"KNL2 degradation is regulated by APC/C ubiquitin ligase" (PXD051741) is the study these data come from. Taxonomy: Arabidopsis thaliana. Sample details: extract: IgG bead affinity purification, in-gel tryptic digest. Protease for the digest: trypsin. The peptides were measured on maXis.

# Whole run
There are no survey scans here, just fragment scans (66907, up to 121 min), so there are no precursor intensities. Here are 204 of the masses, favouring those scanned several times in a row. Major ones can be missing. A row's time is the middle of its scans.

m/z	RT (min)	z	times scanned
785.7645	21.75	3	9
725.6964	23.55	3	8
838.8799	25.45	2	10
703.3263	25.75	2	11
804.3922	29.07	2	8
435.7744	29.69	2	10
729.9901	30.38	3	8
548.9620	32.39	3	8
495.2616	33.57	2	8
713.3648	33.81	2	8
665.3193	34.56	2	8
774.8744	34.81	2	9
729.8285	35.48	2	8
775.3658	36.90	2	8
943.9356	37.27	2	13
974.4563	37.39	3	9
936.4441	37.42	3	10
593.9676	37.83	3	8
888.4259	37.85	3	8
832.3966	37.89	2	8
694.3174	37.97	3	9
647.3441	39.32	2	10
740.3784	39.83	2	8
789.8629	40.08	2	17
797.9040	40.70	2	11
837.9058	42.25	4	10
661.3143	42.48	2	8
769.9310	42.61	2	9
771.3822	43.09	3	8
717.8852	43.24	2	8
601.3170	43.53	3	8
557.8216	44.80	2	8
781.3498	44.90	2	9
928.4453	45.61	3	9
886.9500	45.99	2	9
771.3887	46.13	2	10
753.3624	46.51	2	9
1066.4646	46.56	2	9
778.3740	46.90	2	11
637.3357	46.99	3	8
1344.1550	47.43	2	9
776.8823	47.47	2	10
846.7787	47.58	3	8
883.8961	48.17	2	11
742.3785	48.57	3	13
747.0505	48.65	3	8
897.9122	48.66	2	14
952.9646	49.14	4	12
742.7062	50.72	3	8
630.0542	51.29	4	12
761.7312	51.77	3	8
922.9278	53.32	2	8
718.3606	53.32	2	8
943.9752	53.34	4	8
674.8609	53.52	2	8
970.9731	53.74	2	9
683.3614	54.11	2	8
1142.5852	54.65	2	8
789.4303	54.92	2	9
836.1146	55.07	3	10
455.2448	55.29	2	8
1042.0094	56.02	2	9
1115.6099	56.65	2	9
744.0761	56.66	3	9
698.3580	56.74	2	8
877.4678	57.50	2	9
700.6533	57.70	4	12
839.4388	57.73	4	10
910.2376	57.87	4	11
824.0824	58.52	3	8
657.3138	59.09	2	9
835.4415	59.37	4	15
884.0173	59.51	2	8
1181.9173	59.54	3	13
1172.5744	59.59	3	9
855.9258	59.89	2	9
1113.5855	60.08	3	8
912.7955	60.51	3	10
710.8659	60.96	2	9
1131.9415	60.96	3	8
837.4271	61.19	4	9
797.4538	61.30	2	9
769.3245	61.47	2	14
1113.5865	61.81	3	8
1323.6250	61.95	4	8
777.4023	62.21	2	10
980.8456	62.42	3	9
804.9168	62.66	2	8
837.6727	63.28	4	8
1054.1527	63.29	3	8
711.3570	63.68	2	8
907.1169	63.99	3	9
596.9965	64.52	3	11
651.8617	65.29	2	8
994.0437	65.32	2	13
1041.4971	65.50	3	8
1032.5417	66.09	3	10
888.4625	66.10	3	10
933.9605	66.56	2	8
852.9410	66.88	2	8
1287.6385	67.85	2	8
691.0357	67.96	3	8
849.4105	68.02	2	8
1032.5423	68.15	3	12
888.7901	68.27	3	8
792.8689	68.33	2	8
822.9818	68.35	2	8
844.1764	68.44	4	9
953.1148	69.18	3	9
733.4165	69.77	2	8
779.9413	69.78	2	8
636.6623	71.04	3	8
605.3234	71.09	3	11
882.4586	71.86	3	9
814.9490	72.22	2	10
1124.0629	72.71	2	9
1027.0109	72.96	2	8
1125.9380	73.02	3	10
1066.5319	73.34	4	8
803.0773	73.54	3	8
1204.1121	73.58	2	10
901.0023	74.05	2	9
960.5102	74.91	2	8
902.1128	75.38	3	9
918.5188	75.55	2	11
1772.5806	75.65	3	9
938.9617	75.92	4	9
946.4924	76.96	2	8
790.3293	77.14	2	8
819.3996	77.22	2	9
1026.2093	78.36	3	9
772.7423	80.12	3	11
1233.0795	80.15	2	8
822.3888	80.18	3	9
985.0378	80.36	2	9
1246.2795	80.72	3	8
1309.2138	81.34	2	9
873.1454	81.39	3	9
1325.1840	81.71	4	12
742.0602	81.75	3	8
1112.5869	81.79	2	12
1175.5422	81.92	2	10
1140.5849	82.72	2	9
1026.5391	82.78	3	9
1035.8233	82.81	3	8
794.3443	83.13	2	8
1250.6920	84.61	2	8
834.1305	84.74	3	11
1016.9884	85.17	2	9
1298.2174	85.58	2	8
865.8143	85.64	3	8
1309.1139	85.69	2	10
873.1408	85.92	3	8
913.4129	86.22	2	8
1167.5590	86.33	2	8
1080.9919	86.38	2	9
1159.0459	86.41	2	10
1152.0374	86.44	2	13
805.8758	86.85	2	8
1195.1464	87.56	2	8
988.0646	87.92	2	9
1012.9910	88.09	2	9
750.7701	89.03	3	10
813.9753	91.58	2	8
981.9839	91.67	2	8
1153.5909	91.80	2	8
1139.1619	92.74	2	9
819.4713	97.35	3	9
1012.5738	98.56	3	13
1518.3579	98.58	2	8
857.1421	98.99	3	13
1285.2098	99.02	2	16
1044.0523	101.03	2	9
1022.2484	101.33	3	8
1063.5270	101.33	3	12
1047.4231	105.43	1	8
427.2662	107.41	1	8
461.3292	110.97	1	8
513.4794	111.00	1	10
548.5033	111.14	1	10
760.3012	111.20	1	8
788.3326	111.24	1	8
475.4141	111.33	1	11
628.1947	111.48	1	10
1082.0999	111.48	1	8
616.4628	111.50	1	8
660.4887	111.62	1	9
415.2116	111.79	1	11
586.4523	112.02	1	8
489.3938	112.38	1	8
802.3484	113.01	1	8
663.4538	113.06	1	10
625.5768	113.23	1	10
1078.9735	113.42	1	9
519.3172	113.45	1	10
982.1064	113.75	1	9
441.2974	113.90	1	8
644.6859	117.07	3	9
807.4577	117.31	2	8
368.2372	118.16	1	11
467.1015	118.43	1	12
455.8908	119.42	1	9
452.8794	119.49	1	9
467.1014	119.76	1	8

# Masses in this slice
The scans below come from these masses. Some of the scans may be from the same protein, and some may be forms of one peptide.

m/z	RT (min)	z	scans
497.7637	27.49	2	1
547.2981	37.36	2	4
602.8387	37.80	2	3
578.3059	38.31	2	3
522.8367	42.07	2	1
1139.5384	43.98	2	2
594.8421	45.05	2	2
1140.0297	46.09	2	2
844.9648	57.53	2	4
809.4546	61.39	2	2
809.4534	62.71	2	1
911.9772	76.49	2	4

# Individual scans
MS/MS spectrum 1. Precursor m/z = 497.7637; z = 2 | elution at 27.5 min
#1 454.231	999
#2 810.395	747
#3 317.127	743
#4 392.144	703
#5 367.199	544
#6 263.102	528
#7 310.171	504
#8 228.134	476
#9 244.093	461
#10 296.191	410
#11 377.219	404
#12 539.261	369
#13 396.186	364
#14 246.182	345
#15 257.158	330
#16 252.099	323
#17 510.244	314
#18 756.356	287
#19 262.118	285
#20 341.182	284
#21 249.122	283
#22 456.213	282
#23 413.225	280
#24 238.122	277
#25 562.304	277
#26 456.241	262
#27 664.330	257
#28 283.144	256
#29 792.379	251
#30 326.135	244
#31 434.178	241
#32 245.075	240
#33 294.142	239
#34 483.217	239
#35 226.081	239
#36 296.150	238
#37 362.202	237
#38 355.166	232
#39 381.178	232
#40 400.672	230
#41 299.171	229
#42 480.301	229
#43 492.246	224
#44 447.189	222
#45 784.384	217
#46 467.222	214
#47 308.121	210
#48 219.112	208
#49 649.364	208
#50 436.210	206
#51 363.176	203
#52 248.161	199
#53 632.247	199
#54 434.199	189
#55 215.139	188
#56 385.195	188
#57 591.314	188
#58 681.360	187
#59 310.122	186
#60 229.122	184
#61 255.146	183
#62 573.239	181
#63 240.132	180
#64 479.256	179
Putative IDs:
- AIENLSGYK (confidence 0.98)
Protein: Outer envelope protein 64, mitochondrial (OM64, F4KCL7)
Ions assigned:
* 310.171 = y2+
* 341.182 = y6++
* 367.199 = y3+
* 454.231 = y4+
* 664.330 = y6-NH3+
* 681.360 = y6+
* 792.379 = y7-H2O+
* 810.395 = y7+

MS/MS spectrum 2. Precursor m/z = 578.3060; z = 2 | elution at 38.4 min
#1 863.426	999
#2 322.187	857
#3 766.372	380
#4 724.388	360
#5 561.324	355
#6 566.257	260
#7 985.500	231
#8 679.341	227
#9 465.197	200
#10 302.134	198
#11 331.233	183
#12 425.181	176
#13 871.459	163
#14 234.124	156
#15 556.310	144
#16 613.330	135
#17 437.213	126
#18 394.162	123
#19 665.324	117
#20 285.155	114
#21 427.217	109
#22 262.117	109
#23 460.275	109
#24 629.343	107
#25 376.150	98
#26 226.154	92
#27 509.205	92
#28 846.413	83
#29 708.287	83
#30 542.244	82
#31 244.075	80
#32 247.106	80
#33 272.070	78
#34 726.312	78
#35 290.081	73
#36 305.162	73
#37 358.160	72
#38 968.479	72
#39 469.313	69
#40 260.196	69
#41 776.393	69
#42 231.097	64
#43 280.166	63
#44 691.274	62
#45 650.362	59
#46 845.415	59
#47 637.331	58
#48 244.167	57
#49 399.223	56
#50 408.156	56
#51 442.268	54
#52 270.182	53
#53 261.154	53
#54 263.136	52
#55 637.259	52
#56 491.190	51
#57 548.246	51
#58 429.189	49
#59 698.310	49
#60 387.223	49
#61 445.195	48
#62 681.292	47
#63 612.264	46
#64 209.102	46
Putative IDs:
- AVNFYTEAIK (confidence 0.99)
Protein: Outer envelope protein 64, mitochondrial (OM64, F4KCL7)
Ions assigned:
* 260.196 = y2+
* 285.155 = b3+
* 302.134 = internal TEA
* 331.233 = y3+
* 376.150 = internal YTE-H2O
* 394.162 = internal YTE
* 425.181 = internal NFY
* 442.268 = y4-H2O+
* 460.275 = y4+
* 465.197 = internal YTEA
* 561.324 = y5+
* 724.388 = y6+
* 871.459 = y7+
* 968.479 = y8-NH3+
* 985.500 = y8+
Looks chimeric with: EC[Carbamidomethyl]PSLEDFR (2+), giving b2+ 290.081, y2+ 322.187, y3+ 437.213, y4+ 566.257, y5+ 679.341, y6+ 766.372, y7+ 863.426

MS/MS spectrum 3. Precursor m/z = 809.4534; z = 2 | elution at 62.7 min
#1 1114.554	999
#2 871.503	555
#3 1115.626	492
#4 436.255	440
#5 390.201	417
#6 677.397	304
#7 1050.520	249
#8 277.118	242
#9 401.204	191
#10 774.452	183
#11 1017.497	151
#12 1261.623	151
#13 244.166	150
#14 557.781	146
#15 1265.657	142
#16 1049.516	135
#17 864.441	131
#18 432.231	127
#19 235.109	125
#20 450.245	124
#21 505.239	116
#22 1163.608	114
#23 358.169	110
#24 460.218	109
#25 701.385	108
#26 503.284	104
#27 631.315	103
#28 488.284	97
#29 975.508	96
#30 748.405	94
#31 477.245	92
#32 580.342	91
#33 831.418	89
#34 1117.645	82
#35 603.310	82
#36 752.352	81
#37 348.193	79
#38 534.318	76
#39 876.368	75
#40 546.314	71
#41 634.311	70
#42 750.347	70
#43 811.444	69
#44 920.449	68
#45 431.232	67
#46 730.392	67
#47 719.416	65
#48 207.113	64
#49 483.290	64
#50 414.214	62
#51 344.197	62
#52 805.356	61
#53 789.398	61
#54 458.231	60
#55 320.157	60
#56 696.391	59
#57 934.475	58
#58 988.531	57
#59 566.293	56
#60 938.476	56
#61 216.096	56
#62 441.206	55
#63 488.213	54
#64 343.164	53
Putative IDs:
- FELLPFPPPPPPAAK (confidence 0.99)
Protein: Outer envelope protein 64, mitochondrial (OM64, F4KCL7)
Ions assigned:
* 277.118 = b2+
* 390.201 = b3+
* 436.255 = y9++
* 483.290 = y5+
* 503.284 = b4+
* 580.342 = y6+
* 677.397 = y7+
* 774.452 = y8+
* 871.503 = y9+
* 1115.626 = y11+

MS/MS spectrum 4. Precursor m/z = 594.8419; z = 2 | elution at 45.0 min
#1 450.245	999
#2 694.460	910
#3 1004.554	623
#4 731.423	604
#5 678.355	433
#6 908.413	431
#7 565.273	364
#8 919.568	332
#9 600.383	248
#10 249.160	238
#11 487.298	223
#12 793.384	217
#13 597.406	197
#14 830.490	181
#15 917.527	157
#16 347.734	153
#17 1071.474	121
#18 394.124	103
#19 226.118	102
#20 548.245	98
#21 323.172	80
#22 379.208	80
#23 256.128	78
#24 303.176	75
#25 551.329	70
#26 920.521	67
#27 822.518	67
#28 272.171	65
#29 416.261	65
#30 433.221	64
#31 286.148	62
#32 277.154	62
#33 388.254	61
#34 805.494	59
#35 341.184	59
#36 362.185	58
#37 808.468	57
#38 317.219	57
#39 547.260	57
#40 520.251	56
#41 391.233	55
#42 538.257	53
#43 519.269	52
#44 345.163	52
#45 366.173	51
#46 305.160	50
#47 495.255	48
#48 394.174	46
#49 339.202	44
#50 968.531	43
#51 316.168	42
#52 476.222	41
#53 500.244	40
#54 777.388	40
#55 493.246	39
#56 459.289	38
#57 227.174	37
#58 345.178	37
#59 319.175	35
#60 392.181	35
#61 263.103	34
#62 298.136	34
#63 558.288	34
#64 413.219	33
Putative IDs:
- ALSSVMLAIQR (confidence 0.99)
Protein: Outer envelope protein 64, mitochondrial (OM64, F4KCL7)
Ions assigned:
* 286.148 = y2-NH3+
* 303.176 = y2+
* 316.168 = internal MLA
* 341.184 = b4-H2O+
* 416.261 = y3+
* 487.298 = y4+
* 600.383 = y5+
* 731.423 = y6+
* 830.490 = y7+
* 917.527 = y8+
* 1004.554 = y9+

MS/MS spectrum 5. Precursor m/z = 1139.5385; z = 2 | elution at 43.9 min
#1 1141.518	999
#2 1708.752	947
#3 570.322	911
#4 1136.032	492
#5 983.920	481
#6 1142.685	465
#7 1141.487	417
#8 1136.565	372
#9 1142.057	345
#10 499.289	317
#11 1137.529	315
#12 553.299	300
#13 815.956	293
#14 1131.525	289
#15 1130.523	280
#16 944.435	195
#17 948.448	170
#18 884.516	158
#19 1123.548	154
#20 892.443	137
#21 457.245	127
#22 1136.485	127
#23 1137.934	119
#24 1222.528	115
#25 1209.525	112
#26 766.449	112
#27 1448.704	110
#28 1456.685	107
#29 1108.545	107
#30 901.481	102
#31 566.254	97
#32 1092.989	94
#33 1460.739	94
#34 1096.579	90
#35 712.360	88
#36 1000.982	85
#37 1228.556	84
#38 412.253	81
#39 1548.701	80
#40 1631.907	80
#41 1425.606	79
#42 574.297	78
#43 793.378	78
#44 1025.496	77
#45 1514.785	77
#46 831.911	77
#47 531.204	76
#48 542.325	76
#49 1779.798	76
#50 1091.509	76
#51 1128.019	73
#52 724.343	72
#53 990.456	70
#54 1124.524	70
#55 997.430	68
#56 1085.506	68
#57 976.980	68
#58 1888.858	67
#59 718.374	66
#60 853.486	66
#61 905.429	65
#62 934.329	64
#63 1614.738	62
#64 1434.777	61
Putative IDs:
- LASNLAPVSDTNGNMEASEVMK (confidence 0.90)
Protein: Outer envelope protein 64, mitochondrial (OM64, F4KCL7)
Ions assigned:
* 499.289 = b5+
* 553.299 = b6-NH3+
* 570.322 = b6+
* 766.449 = b8+
* 793.378 = y7+
* 853.486 = b9+
* 1130.523 = parent-H2O++
* 1209.525 = y11+
* 1425.606 = y13+
* 1614.738 = b16+
* 1708.752 = y16+
* 1779.798 = y17+

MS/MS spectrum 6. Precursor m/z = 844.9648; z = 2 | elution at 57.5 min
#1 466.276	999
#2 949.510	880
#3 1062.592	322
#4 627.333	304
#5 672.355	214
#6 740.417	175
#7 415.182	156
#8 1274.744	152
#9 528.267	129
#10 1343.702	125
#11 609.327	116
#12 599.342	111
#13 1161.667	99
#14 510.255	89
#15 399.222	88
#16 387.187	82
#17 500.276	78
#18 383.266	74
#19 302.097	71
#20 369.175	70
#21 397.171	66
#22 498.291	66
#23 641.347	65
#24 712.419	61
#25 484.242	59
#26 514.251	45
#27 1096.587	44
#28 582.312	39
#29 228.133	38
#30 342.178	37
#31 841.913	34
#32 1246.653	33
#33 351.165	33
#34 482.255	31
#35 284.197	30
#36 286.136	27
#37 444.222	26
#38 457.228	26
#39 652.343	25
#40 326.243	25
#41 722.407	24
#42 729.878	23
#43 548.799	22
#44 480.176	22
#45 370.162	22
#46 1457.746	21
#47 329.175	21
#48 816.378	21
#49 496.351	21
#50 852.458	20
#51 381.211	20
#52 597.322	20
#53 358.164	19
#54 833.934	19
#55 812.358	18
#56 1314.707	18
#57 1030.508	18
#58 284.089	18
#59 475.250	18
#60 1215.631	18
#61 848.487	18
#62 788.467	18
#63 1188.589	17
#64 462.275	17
Putative IDs:
- EDGILVIPTVADPPPR (confidence 0.99)
Protein: Outer envelope protein 64, mitochondrial (OM64, F4KCL7)
Ions assigned:
* 284.089 = b3-H2O+
* 284.197 = internal GIL
* 302.097 = b3+
* 326.243 = internal ILV
* 383.266 = internal GILV
* 387.187 = a4+
* 397.171 = b4-H2O+
* 399.222 = internal DGIL
* 415.182 = b4+
* 466.276 = y4+
* 484.242 = internal PTVAD
* 510.255 = b5-H2O+
* 528.267 = b5+
* 599.342 = a6+
* 609.327 = b6-H2O+
* 627.333 = b6+
* 652.343 = y6+
* 712.419 = a7+
* 722.407 = b7-H2O+
* 740.417 = b7+
* 852.458 = y8+
* 949.510 = y9+
* 1062.592 = y10+
* 1161.667 = y11+
* 1274.744 = y12+

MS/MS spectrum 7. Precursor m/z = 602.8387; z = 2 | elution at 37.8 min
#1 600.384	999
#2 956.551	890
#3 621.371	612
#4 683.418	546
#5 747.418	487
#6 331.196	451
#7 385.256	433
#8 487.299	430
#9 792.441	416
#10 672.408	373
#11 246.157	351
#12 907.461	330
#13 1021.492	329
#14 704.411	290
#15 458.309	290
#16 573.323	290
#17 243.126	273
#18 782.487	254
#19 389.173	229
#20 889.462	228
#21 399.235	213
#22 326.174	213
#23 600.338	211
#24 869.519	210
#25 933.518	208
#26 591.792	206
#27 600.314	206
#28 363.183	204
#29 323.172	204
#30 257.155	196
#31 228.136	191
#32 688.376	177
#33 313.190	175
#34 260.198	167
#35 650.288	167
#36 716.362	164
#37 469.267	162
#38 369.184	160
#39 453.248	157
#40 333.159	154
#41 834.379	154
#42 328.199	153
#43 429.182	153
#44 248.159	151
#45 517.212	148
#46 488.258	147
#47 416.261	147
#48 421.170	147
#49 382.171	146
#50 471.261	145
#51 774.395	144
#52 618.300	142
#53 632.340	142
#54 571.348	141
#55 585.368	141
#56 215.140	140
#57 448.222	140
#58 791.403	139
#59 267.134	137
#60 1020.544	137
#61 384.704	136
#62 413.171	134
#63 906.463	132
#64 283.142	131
Compared with scan 4, the neutral mass is about 15.99 Da heavier. Shared peaks include that scan's y3+, y4+ and y5+. Moved by the same mass: that scan's y6+ to 747.418, y8+ to 933.518, y9+ to 1020.544.
Putative IDs:
- ALSSVM[Oxidation]LAIQR (confidence 0.99)
Protein: Outer envelope protein 64, mitochondrial (OM64, F4KCL7)
Ions assigned:
* 399.235 = y3-NH3+
* 416.261 = y3+
* 487.299 = y4+
* 600.384 = y5+
* 683.418 = y6-CH4SO+
* 747.418 = y6+
* 782.487 = y7-CH4SO+
* 869.519 = y8-CH4SO+
* 933.518 = y8+
* 956.551 = y9-CH4SO+
* 1020.544 = y9+

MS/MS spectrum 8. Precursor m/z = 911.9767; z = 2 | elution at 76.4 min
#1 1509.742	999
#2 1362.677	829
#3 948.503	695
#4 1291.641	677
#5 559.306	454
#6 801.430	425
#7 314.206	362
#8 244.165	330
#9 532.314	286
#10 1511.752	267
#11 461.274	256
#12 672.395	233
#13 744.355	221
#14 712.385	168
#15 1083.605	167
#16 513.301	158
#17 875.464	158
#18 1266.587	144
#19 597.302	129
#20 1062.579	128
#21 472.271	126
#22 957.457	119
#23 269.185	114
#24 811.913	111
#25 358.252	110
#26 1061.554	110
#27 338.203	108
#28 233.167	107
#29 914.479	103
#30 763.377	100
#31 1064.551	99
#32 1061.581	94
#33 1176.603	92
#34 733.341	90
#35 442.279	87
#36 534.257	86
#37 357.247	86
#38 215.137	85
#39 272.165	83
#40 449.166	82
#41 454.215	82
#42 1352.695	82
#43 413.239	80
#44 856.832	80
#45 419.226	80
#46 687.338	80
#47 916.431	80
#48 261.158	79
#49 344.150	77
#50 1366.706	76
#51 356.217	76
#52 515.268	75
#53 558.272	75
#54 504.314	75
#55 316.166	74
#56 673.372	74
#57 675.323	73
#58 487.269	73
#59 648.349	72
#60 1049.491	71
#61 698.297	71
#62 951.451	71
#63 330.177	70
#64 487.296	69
Putative IDs:
- SLIFADDLFELSDIPK (confidence 0.99)
Protein: Outer envelope protein 64, mitochondrial (OM64, F4KCL7)
Ions assigned:
* 244.165 = y2+
* 261.158 = internal IF
* 314.206 = b3+
* 357.247 = y3+
* 449.166 = internal FADD
* 461.274 = b4+
* 472.271 = y4+
* 504.314 = a5+
* 532.314 = b5+
* 559.306 = y5+
* 672.395 = y6+
* 744.355 = b7-H2O+
* 801.430 = y7+
* 811.913 = y14++
* 875.464 = b8+
* 948.503 = y8+
* 1061.581 = y9+
* 1176.603 = y10+
* 1291.641 = y11+
* 1362.677 = y12+
* 1509.742 = y13+

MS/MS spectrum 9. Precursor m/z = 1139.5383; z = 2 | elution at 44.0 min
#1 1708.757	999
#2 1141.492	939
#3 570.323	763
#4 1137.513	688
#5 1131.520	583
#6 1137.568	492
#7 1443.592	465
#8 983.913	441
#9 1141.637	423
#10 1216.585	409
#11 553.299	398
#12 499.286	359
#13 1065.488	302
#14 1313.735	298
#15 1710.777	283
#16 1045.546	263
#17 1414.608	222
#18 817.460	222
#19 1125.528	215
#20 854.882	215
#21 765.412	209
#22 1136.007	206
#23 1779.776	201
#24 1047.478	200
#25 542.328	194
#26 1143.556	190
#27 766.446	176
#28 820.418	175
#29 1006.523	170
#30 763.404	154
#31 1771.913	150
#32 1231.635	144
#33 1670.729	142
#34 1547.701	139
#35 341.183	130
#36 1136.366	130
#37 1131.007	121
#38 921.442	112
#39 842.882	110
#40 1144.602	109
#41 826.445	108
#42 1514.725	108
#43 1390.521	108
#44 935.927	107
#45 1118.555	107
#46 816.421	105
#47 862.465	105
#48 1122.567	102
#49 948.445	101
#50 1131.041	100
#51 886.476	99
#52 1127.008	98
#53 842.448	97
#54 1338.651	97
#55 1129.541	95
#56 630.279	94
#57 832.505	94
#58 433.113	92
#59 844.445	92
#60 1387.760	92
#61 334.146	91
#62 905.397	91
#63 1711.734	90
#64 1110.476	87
Same precursor as scan 5 and at about the same time. Shared peaks include that scan's b5+, b6+, b8+, y16+ and y17+.
Putative IDs:
- LASNLAPVSDTNGNMEASEVMK (confidence 0.60)
Protein: Outer envelope protein 64, mitochondrial (OM64, F4KCL7), if the peptide is right
Ions assigned:
* 499.286 = b5+
* 542.328 = a6+
* 553.299 = b6-NH3+
* 570.323 = b6+
* 766.446 = b8+
* 854.882 = y16++
* 1047.478 = y20++
* 1131.041 = parent-NH3++
* 1708.757 = y16+
* 1779.776 = y17+

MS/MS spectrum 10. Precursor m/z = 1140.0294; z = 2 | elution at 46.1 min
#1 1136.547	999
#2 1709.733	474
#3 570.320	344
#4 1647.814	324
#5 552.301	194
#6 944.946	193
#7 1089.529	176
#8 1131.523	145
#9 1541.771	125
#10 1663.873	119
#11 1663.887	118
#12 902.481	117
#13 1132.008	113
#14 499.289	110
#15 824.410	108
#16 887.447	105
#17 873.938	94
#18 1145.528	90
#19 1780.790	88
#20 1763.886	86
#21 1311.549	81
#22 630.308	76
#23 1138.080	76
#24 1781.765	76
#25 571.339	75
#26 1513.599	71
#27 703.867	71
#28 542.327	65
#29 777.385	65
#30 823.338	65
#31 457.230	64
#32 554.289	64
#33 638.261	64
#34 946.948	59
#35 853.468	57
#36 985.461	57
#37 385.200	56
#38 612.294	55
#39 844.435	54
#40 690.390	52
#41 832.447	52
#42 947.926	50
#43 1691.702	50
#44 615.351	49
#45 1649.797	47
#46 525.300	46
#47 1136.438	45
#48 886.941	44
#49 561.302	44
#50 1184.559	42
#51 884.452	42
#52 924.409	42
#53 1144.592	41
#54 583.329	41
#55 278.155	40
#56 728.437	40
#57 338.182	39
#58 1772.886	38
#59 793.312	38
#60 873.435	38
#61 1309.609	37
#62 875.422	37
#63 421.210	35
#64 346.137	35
Relative to scan 5, this peptide measures about 0.98 Da heavier. Shared peaks include scan 5's b5+, b6+ and b9+. Moved by the same mass: that scan's y16+ to 1709.733, y17+ to 1780.790.
Putative IDs:
- LASNLAPVSDTN[Deamidated]GNMEASEVMK (confidence 0.70)
- LASNLAPVSDTNGN[Deamidated]MEASEVMK (confidence 0.15)
The doubt is over which residue is modified.
Protein: Outer envelope protein 64, mitochondrial (OM64, F4KCL7)
Ions assigned under the best match:
* 278.155 = y2+
* 499.289 = b5+
* 542.327 = a6+
* 552.301 = b6-H2O+
* 570.320 = b6+
* 853.468 = b9+
* 924.409 = y8+
* 1131.523 = parent-NH3++
* 1184.559 = b12+
* 1311.549 = y12+
* 1513.599 = y14+
* 1691.702 = y16-H2O+
* 1709.733 = y16+
* 1780.790 = y17+

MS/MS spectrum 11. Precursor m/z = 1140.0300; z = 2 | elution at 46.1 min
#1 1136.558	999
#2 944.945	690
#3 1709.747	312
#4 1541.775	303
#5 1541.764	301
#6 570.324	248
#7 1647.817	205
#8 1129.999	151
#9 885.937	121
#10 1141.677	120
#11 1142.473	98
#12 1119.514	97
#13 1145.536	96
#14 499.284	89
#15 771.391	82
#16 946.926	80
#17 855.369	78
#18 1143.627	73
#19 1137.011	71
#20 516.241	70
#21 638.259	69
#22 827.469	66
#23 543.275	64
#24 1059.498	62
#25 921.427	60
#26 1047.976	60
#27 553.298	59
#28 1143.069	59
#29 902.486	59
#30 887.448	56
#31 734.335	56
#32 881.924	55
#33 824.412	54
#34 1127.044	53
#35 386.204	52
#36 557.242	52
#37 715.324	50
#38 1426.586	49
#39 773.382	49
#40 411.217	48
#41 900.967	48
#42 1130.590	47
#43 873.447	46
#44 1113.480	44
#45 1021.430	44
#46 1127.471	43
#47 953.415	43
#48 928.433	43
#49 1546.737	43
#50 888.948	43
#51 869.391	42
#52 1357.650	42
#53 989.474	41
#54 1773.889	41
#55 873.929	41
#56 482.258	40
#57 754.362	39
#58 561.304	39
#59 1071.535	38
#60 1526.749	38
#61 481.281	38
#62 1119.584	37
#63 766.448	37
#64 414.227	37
Putative IDs:
- LASNLAPVSDTN[Deamidated]GNMEASEVMK (confidence 0.30)
- LASNLAPVSDTNGN[Deamidated]MEASEVMK (confidence 0.05)
The doubt is over which residue is modified.
Protein: Outer envelope protein 64, mitochondrial (OM64, F4KCL7), if the peptide is right
Ions assigned under the best match:
* 386.204 = b4+
* 481.281 = b5-H2O+
* 482.258 = b5-NH3+
* 499.284 = b5+
* 553.298 = b6-NH3+
* 570.324 = b6+
* 766.448 = b8+
* 855.369 = y16++
* 1021.430 = y9-NH3+
* 1047.976 = y20++
* 1426.586 = y13+
* 1709.747 = y16+

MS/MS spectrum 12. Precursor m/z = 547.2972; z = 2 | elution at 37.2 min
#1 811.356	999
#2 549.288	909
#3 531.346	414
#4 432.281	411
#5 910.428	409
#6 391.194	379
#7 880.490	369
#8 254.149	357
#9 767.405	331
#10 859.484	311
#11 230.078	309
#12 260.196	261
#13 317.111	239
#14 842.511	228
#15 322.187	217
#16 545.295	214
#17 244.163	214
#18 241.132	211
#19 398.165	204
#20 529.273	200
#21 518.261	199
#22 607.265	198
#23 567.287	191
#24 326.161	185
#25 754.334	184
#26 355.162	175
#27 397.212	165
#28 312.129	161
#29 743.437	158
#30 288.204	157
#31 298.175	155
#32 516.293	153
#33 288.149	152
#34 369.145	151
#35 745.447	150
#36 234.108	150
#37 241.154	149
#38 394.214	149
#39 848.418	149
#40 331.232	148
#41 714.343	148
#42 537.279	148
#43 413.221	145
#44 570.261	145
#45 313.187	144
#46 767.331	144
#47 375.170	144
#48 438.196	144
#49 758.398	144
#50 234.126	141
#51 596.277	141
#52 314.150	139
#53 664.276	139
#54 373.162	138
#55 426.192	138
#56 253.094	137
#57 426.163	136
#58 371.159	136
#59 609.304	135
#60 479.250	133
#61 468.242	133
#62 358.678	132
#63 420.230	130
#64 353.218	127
Putative IDs:
- FSNDVVTALK (confidence 0.90)
Protein: Outer envelope protein 64, mitochondrial (OM64, F4KCL7)
Ions assigned:
* 260.196 = y2+
* 331.232 = y3+
* 432.281 = y4+
* 531.346 = y5+
* 745.447 = y7+
* 859.484 = y8+

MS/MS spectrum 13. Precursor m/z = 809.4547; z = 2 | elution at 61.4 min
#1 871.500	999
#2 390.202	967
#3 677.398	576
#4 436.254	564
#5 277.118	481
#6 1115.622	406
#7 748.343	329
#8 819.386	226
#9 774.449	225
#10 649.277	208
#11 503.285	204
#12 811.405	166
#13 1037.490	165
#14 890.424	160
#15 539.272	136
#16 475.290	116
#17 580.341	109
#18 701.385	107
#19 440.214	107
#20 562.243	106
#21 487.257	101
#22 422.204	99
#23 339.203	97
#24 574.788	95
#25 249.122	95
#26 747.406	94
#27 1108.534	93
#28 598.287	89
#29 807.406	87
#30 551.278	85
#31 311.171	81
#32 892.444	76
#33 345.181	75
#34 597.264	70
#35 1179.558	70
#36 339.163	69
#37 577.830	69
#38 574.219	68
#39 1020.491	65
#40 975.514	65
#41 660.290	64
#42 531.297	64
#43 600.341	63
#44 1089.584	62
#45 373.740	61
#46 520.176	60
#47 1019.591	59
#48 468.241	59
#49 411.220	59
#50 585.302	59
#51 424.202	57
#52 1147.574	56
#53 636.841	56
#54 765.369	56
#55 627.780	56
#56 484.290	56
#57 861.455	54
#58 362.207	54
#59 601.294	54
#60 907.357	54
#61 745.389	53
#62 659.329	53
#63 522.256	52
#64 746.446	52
Same precursor as scan 3. Recurring here: that scan's b3+, b4+, y6+, y7+, y8+, y9+, y9++ and y11+.
Putative IDs:
- FELLPFPPPPPPAAK (confidence 0.99)
Protein: Outer envelope protein 64, mitochondrial (OM64, F4KCL7)
Ions assigned:
* 249.122 = a2+
* 277.118 = b2+
* 339.203 = y7++
* 362.207 = a3+
* 390.202 = b3+
* 436.254 = y9++
* 475.290 = a4+
* 503.285 = b4+
* 580.341 = y6+
* 600.341 = b5+
* 677.398 = y7+
* 747.406 = b6+
* 774.449 = y8+
* 871.500 = y9+
* 1115.622 = y11+

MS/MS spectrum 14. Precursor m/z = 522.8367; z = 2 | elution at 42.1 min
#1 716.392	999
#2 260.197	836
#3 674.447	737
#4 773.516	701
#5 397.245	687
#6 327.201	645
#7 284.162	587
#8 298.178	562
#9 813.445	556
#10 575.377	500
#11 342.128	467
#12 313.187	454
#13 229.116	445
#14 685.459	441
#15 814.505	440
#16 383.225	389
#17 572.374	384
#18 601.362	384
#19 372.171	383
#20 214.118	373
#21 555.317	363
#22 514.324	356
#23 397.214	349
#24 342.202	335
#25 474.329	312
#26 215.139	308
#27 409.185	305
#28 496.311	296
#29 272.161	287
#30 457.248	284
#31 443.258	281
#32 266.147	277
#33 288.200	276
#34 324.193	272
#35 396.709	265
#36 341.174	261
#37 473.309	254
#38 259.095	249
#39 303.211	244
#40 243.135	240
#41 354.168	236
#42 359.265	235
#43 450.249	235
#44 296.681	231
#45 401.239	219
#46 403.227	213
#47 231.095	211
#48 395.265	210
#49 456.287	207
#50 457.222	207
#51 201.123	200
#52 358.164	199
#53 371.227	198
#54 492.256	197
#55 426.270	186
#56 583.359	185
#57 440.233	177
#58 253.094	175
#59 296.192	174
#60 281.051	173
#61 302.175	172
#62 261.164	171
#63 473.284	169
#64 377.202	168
Putative IDs:
- TAVVVTTLLK (confidence 0.99)
Protein: Outer envelope protein 64, mitochondrial (OM64, F4KCL7)
Ions assigned:
* 260.197 = y2+
* 272.161 = b3+
* 371.227 = b4+
* 474.329 = y4+
* 514.324 = parent-NH3++
* 575.377 = y5+
* 674.447 = y6+
* 773.516 = y7+
Looks chimeric with: VEELVNVLK (2+), giving b3+ 358.164, y3+ 359.265, y4+ 473.309, y5+ 572.374, y6+ 685.459, y7+ 814.505

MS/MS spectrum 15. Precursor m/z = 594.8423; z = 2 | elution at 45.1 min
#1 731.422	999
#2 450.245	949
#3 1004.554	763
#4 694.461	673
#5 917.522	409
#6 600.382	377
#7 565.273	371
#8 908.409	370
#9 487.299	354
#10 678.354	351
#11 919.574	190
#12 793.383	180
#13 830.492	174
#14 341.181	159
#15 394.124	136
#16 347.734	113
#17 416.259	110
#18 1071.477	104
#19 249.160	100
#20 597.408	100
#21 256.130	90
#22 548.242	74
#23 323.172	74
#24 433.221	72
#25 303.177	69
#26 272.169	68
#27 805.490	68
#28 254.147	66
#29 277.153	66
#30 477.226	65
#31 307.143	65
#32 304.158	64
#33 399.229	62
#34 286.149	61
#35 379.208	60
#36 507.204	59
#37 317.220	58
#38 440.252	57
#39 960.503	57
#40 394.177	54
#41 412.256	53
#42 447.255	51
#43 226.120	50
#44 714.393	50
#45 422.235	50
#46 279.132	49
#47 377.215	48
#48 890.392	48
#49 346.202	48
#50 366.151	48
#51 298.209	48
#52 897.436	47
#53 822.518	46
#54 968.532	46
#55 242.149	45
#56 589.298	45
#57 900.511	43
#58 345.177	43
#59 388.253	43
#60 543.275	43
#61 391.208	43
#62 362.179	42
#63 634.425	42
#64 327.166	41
Same precursor as scan 4 and at about the same time. Shared peaks include scan 4's y2+, y3+, y4+, y5+, y6+, y7+, y8+ and y9+.
Putative IDs:
- ALSSVMLAIQR (confidence 0.99)
Protein: Outer envelope protein 64, mitochondrial (OM64, F4KCL7)
Ions assigned:
* 242.149 = internal IQ
* 254.147 = b3-H2O+
* 286.149 = y2-NH3+
* 303.177 = y2+
* 341.181 = b4-H2O+
* 416.259 = y3+
* 440.252 = b5-H2O+
* 487.299 = y4+
* 589.298 = b6+
* 600.382 = y5+
* 714.393 = y6-NH3+
* 731.422 = y6+
* 830.492 = y7+
* 917.522 = y8+
* 1004.554 = y9+

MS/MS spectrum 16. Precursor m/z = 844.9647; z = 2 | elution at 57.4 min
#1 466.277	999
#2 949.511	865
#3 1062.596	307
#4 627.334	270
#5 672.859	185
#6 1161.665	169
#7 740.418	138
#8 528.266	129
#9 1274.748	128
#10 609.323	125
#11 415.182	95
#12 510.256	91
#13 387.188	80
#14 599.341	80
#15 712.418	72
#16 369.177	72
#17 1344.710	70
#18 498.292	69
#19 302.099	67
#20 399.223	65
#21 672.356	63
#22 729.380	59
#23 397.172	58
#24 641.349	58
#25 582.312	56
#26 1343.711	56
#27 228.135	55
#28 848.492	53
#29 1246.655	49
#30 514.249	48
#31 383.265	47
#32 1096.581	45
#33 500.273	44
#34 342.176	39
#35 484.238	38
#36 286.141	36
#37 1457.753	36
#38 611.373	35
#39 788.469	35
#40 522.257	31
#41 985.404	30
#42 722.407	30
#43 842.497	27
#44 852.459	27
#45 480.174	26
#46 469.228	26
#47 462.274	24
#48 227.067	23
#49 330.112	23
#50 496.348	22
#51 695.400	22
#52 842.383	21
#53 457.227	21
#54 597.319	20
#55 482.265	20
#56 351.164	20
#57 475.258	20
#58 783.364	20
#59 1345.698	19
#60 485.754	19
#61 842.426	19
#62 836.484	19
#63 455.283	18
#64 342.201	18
Same precursor as scan 6 and at about the same time. The peaks in common include that scan's b6+, b7+, y4+, y8+, y9+, y10+, y11+ and y12+.
Putative IDs:
- EDGILVIPTVADPPPR (confidence 0.90)
Protein: Outer envelope protein 64, mitochondrial (OM64, F4KCL7)
Ions assigned:
* 227.067 = b2-H2O+
* 286.141 = internal DGI
* 302.099 = b3+
* 383.265 = internal GILV
* 387.188 = a4+
* 397.172 = b4-H2O+
* 399.223 = internal DGIL
* 415.182 = b4+
* 466.277 = y4+
* 475.258 = y9++
* 484.238 = internal PTVAD
* 500.273 = a5+
* 510.256 = b5-H2O+
* 528.266 = b5+
* 599.341 = a6+
* 609.323 = b6-H2O+
* 627.334 = b6+
* 722.407 = b7-H2O+
* 740.418 = b7+
* 852.459 = y8+
* 949.511 = y9+
* 1062.596 = y10+
* 1161.665 = y11+
* 1274.748 = y12+

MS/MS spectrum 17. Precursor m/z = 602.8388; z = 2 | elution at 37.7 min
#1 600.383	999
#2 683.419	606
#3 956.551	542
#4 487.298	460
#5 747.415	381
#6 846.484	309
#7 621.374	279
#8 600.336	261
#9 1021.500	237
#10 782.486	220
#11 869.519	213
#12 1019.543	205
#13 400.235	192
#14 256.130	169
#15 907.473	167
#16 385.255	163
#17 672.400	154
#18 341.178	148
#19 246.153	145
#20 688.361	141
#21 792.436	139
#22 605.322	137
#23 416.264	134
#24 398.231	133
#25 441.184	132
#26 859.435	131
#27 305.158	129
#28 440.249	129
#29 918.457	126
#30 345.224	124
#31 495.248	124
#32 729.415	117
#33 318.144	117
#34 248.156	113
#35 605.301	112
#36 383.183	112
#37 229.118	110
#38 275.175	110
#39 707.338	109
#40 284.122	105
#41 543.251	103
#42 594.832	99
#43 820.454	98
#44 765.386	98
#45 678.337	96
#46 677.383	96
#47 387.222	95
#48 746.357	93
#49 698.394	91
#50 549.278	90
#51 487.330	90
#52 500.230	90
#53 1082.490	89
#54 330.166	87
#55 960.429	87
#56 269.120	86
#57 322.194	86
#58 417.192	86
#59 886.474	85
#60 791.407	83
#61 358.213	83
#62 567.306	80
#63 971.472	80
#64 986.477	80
Same precursor as scan 7 and at about the same time. Recurring here: scan 7's y3+, y4+, y5+ and y6+.
Putative IDs:
- ALSSVM[Oxidation]LAIQR (confidence 0.99)
Protein: Outer envelope protein 64, mitochondrial (OM64, F4KCL7)
Ions assigned:
* 341.178 = b4-H2O+
* 387.222 = internal LSSV
* 416.264 = y3+
* 440.249 = b5-H2O+
* 487.298 = y4+
* 600.383 = y5+
* 605.301 = b6+
* 683.419 = y6-CH4SO+
* 747.415 = y6+
* 782.486 = y7-CH4SO+
* 846.484 = y7+
* 869.519 = y8-CH4SO+
* 956.551 = y9-CH4SO+

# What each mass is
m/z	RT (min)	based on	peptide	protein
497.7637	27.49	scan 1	AIENLSGYK	OM64
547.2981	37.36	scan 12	FSNDVVTALK	OM64
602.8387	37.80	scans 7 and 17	ALSSVM[Oxidation]LAIQR	OM64
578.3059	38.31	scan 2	AVNFYTEAIK	OM64
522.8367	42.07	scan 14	TAVVVTTLLK	OM64
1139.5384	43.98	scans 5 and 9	LASNLAPVSDTNGNMEASEVMK	OM64
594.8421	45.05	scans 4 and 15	ALSSVMLAIQR	OM64
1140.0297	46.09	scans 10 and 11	LASNLAPVSDTN[Deamidated]GNMEASEVMK (site uncertain)	OM64
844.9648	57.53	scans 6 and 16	EDGILVIPTVADPPPR	OM64
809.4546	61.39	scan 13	FELLPFPPPPPPAAK	OM64
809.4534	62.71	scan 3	FELLPFPPPPPPAAK	OM64
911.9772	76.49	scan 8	SLIFADDLFELSDIPK	OM64

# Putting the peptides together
- Scans 1, 2, 3, 4, 5, 6, 7, 8, 10, 12, 13, 14, 15, 16 and 17: 9 peptides of Outer envelope protein 64, mitochondrial (OM64, F4KCL7). These scans cover residues 54-68, 106-115, 245-260, 270-278, 315-325, 347-356, 382-397, 471-492 and 507-516 of its 603 residues. Scans 9 and 11 may belong here too.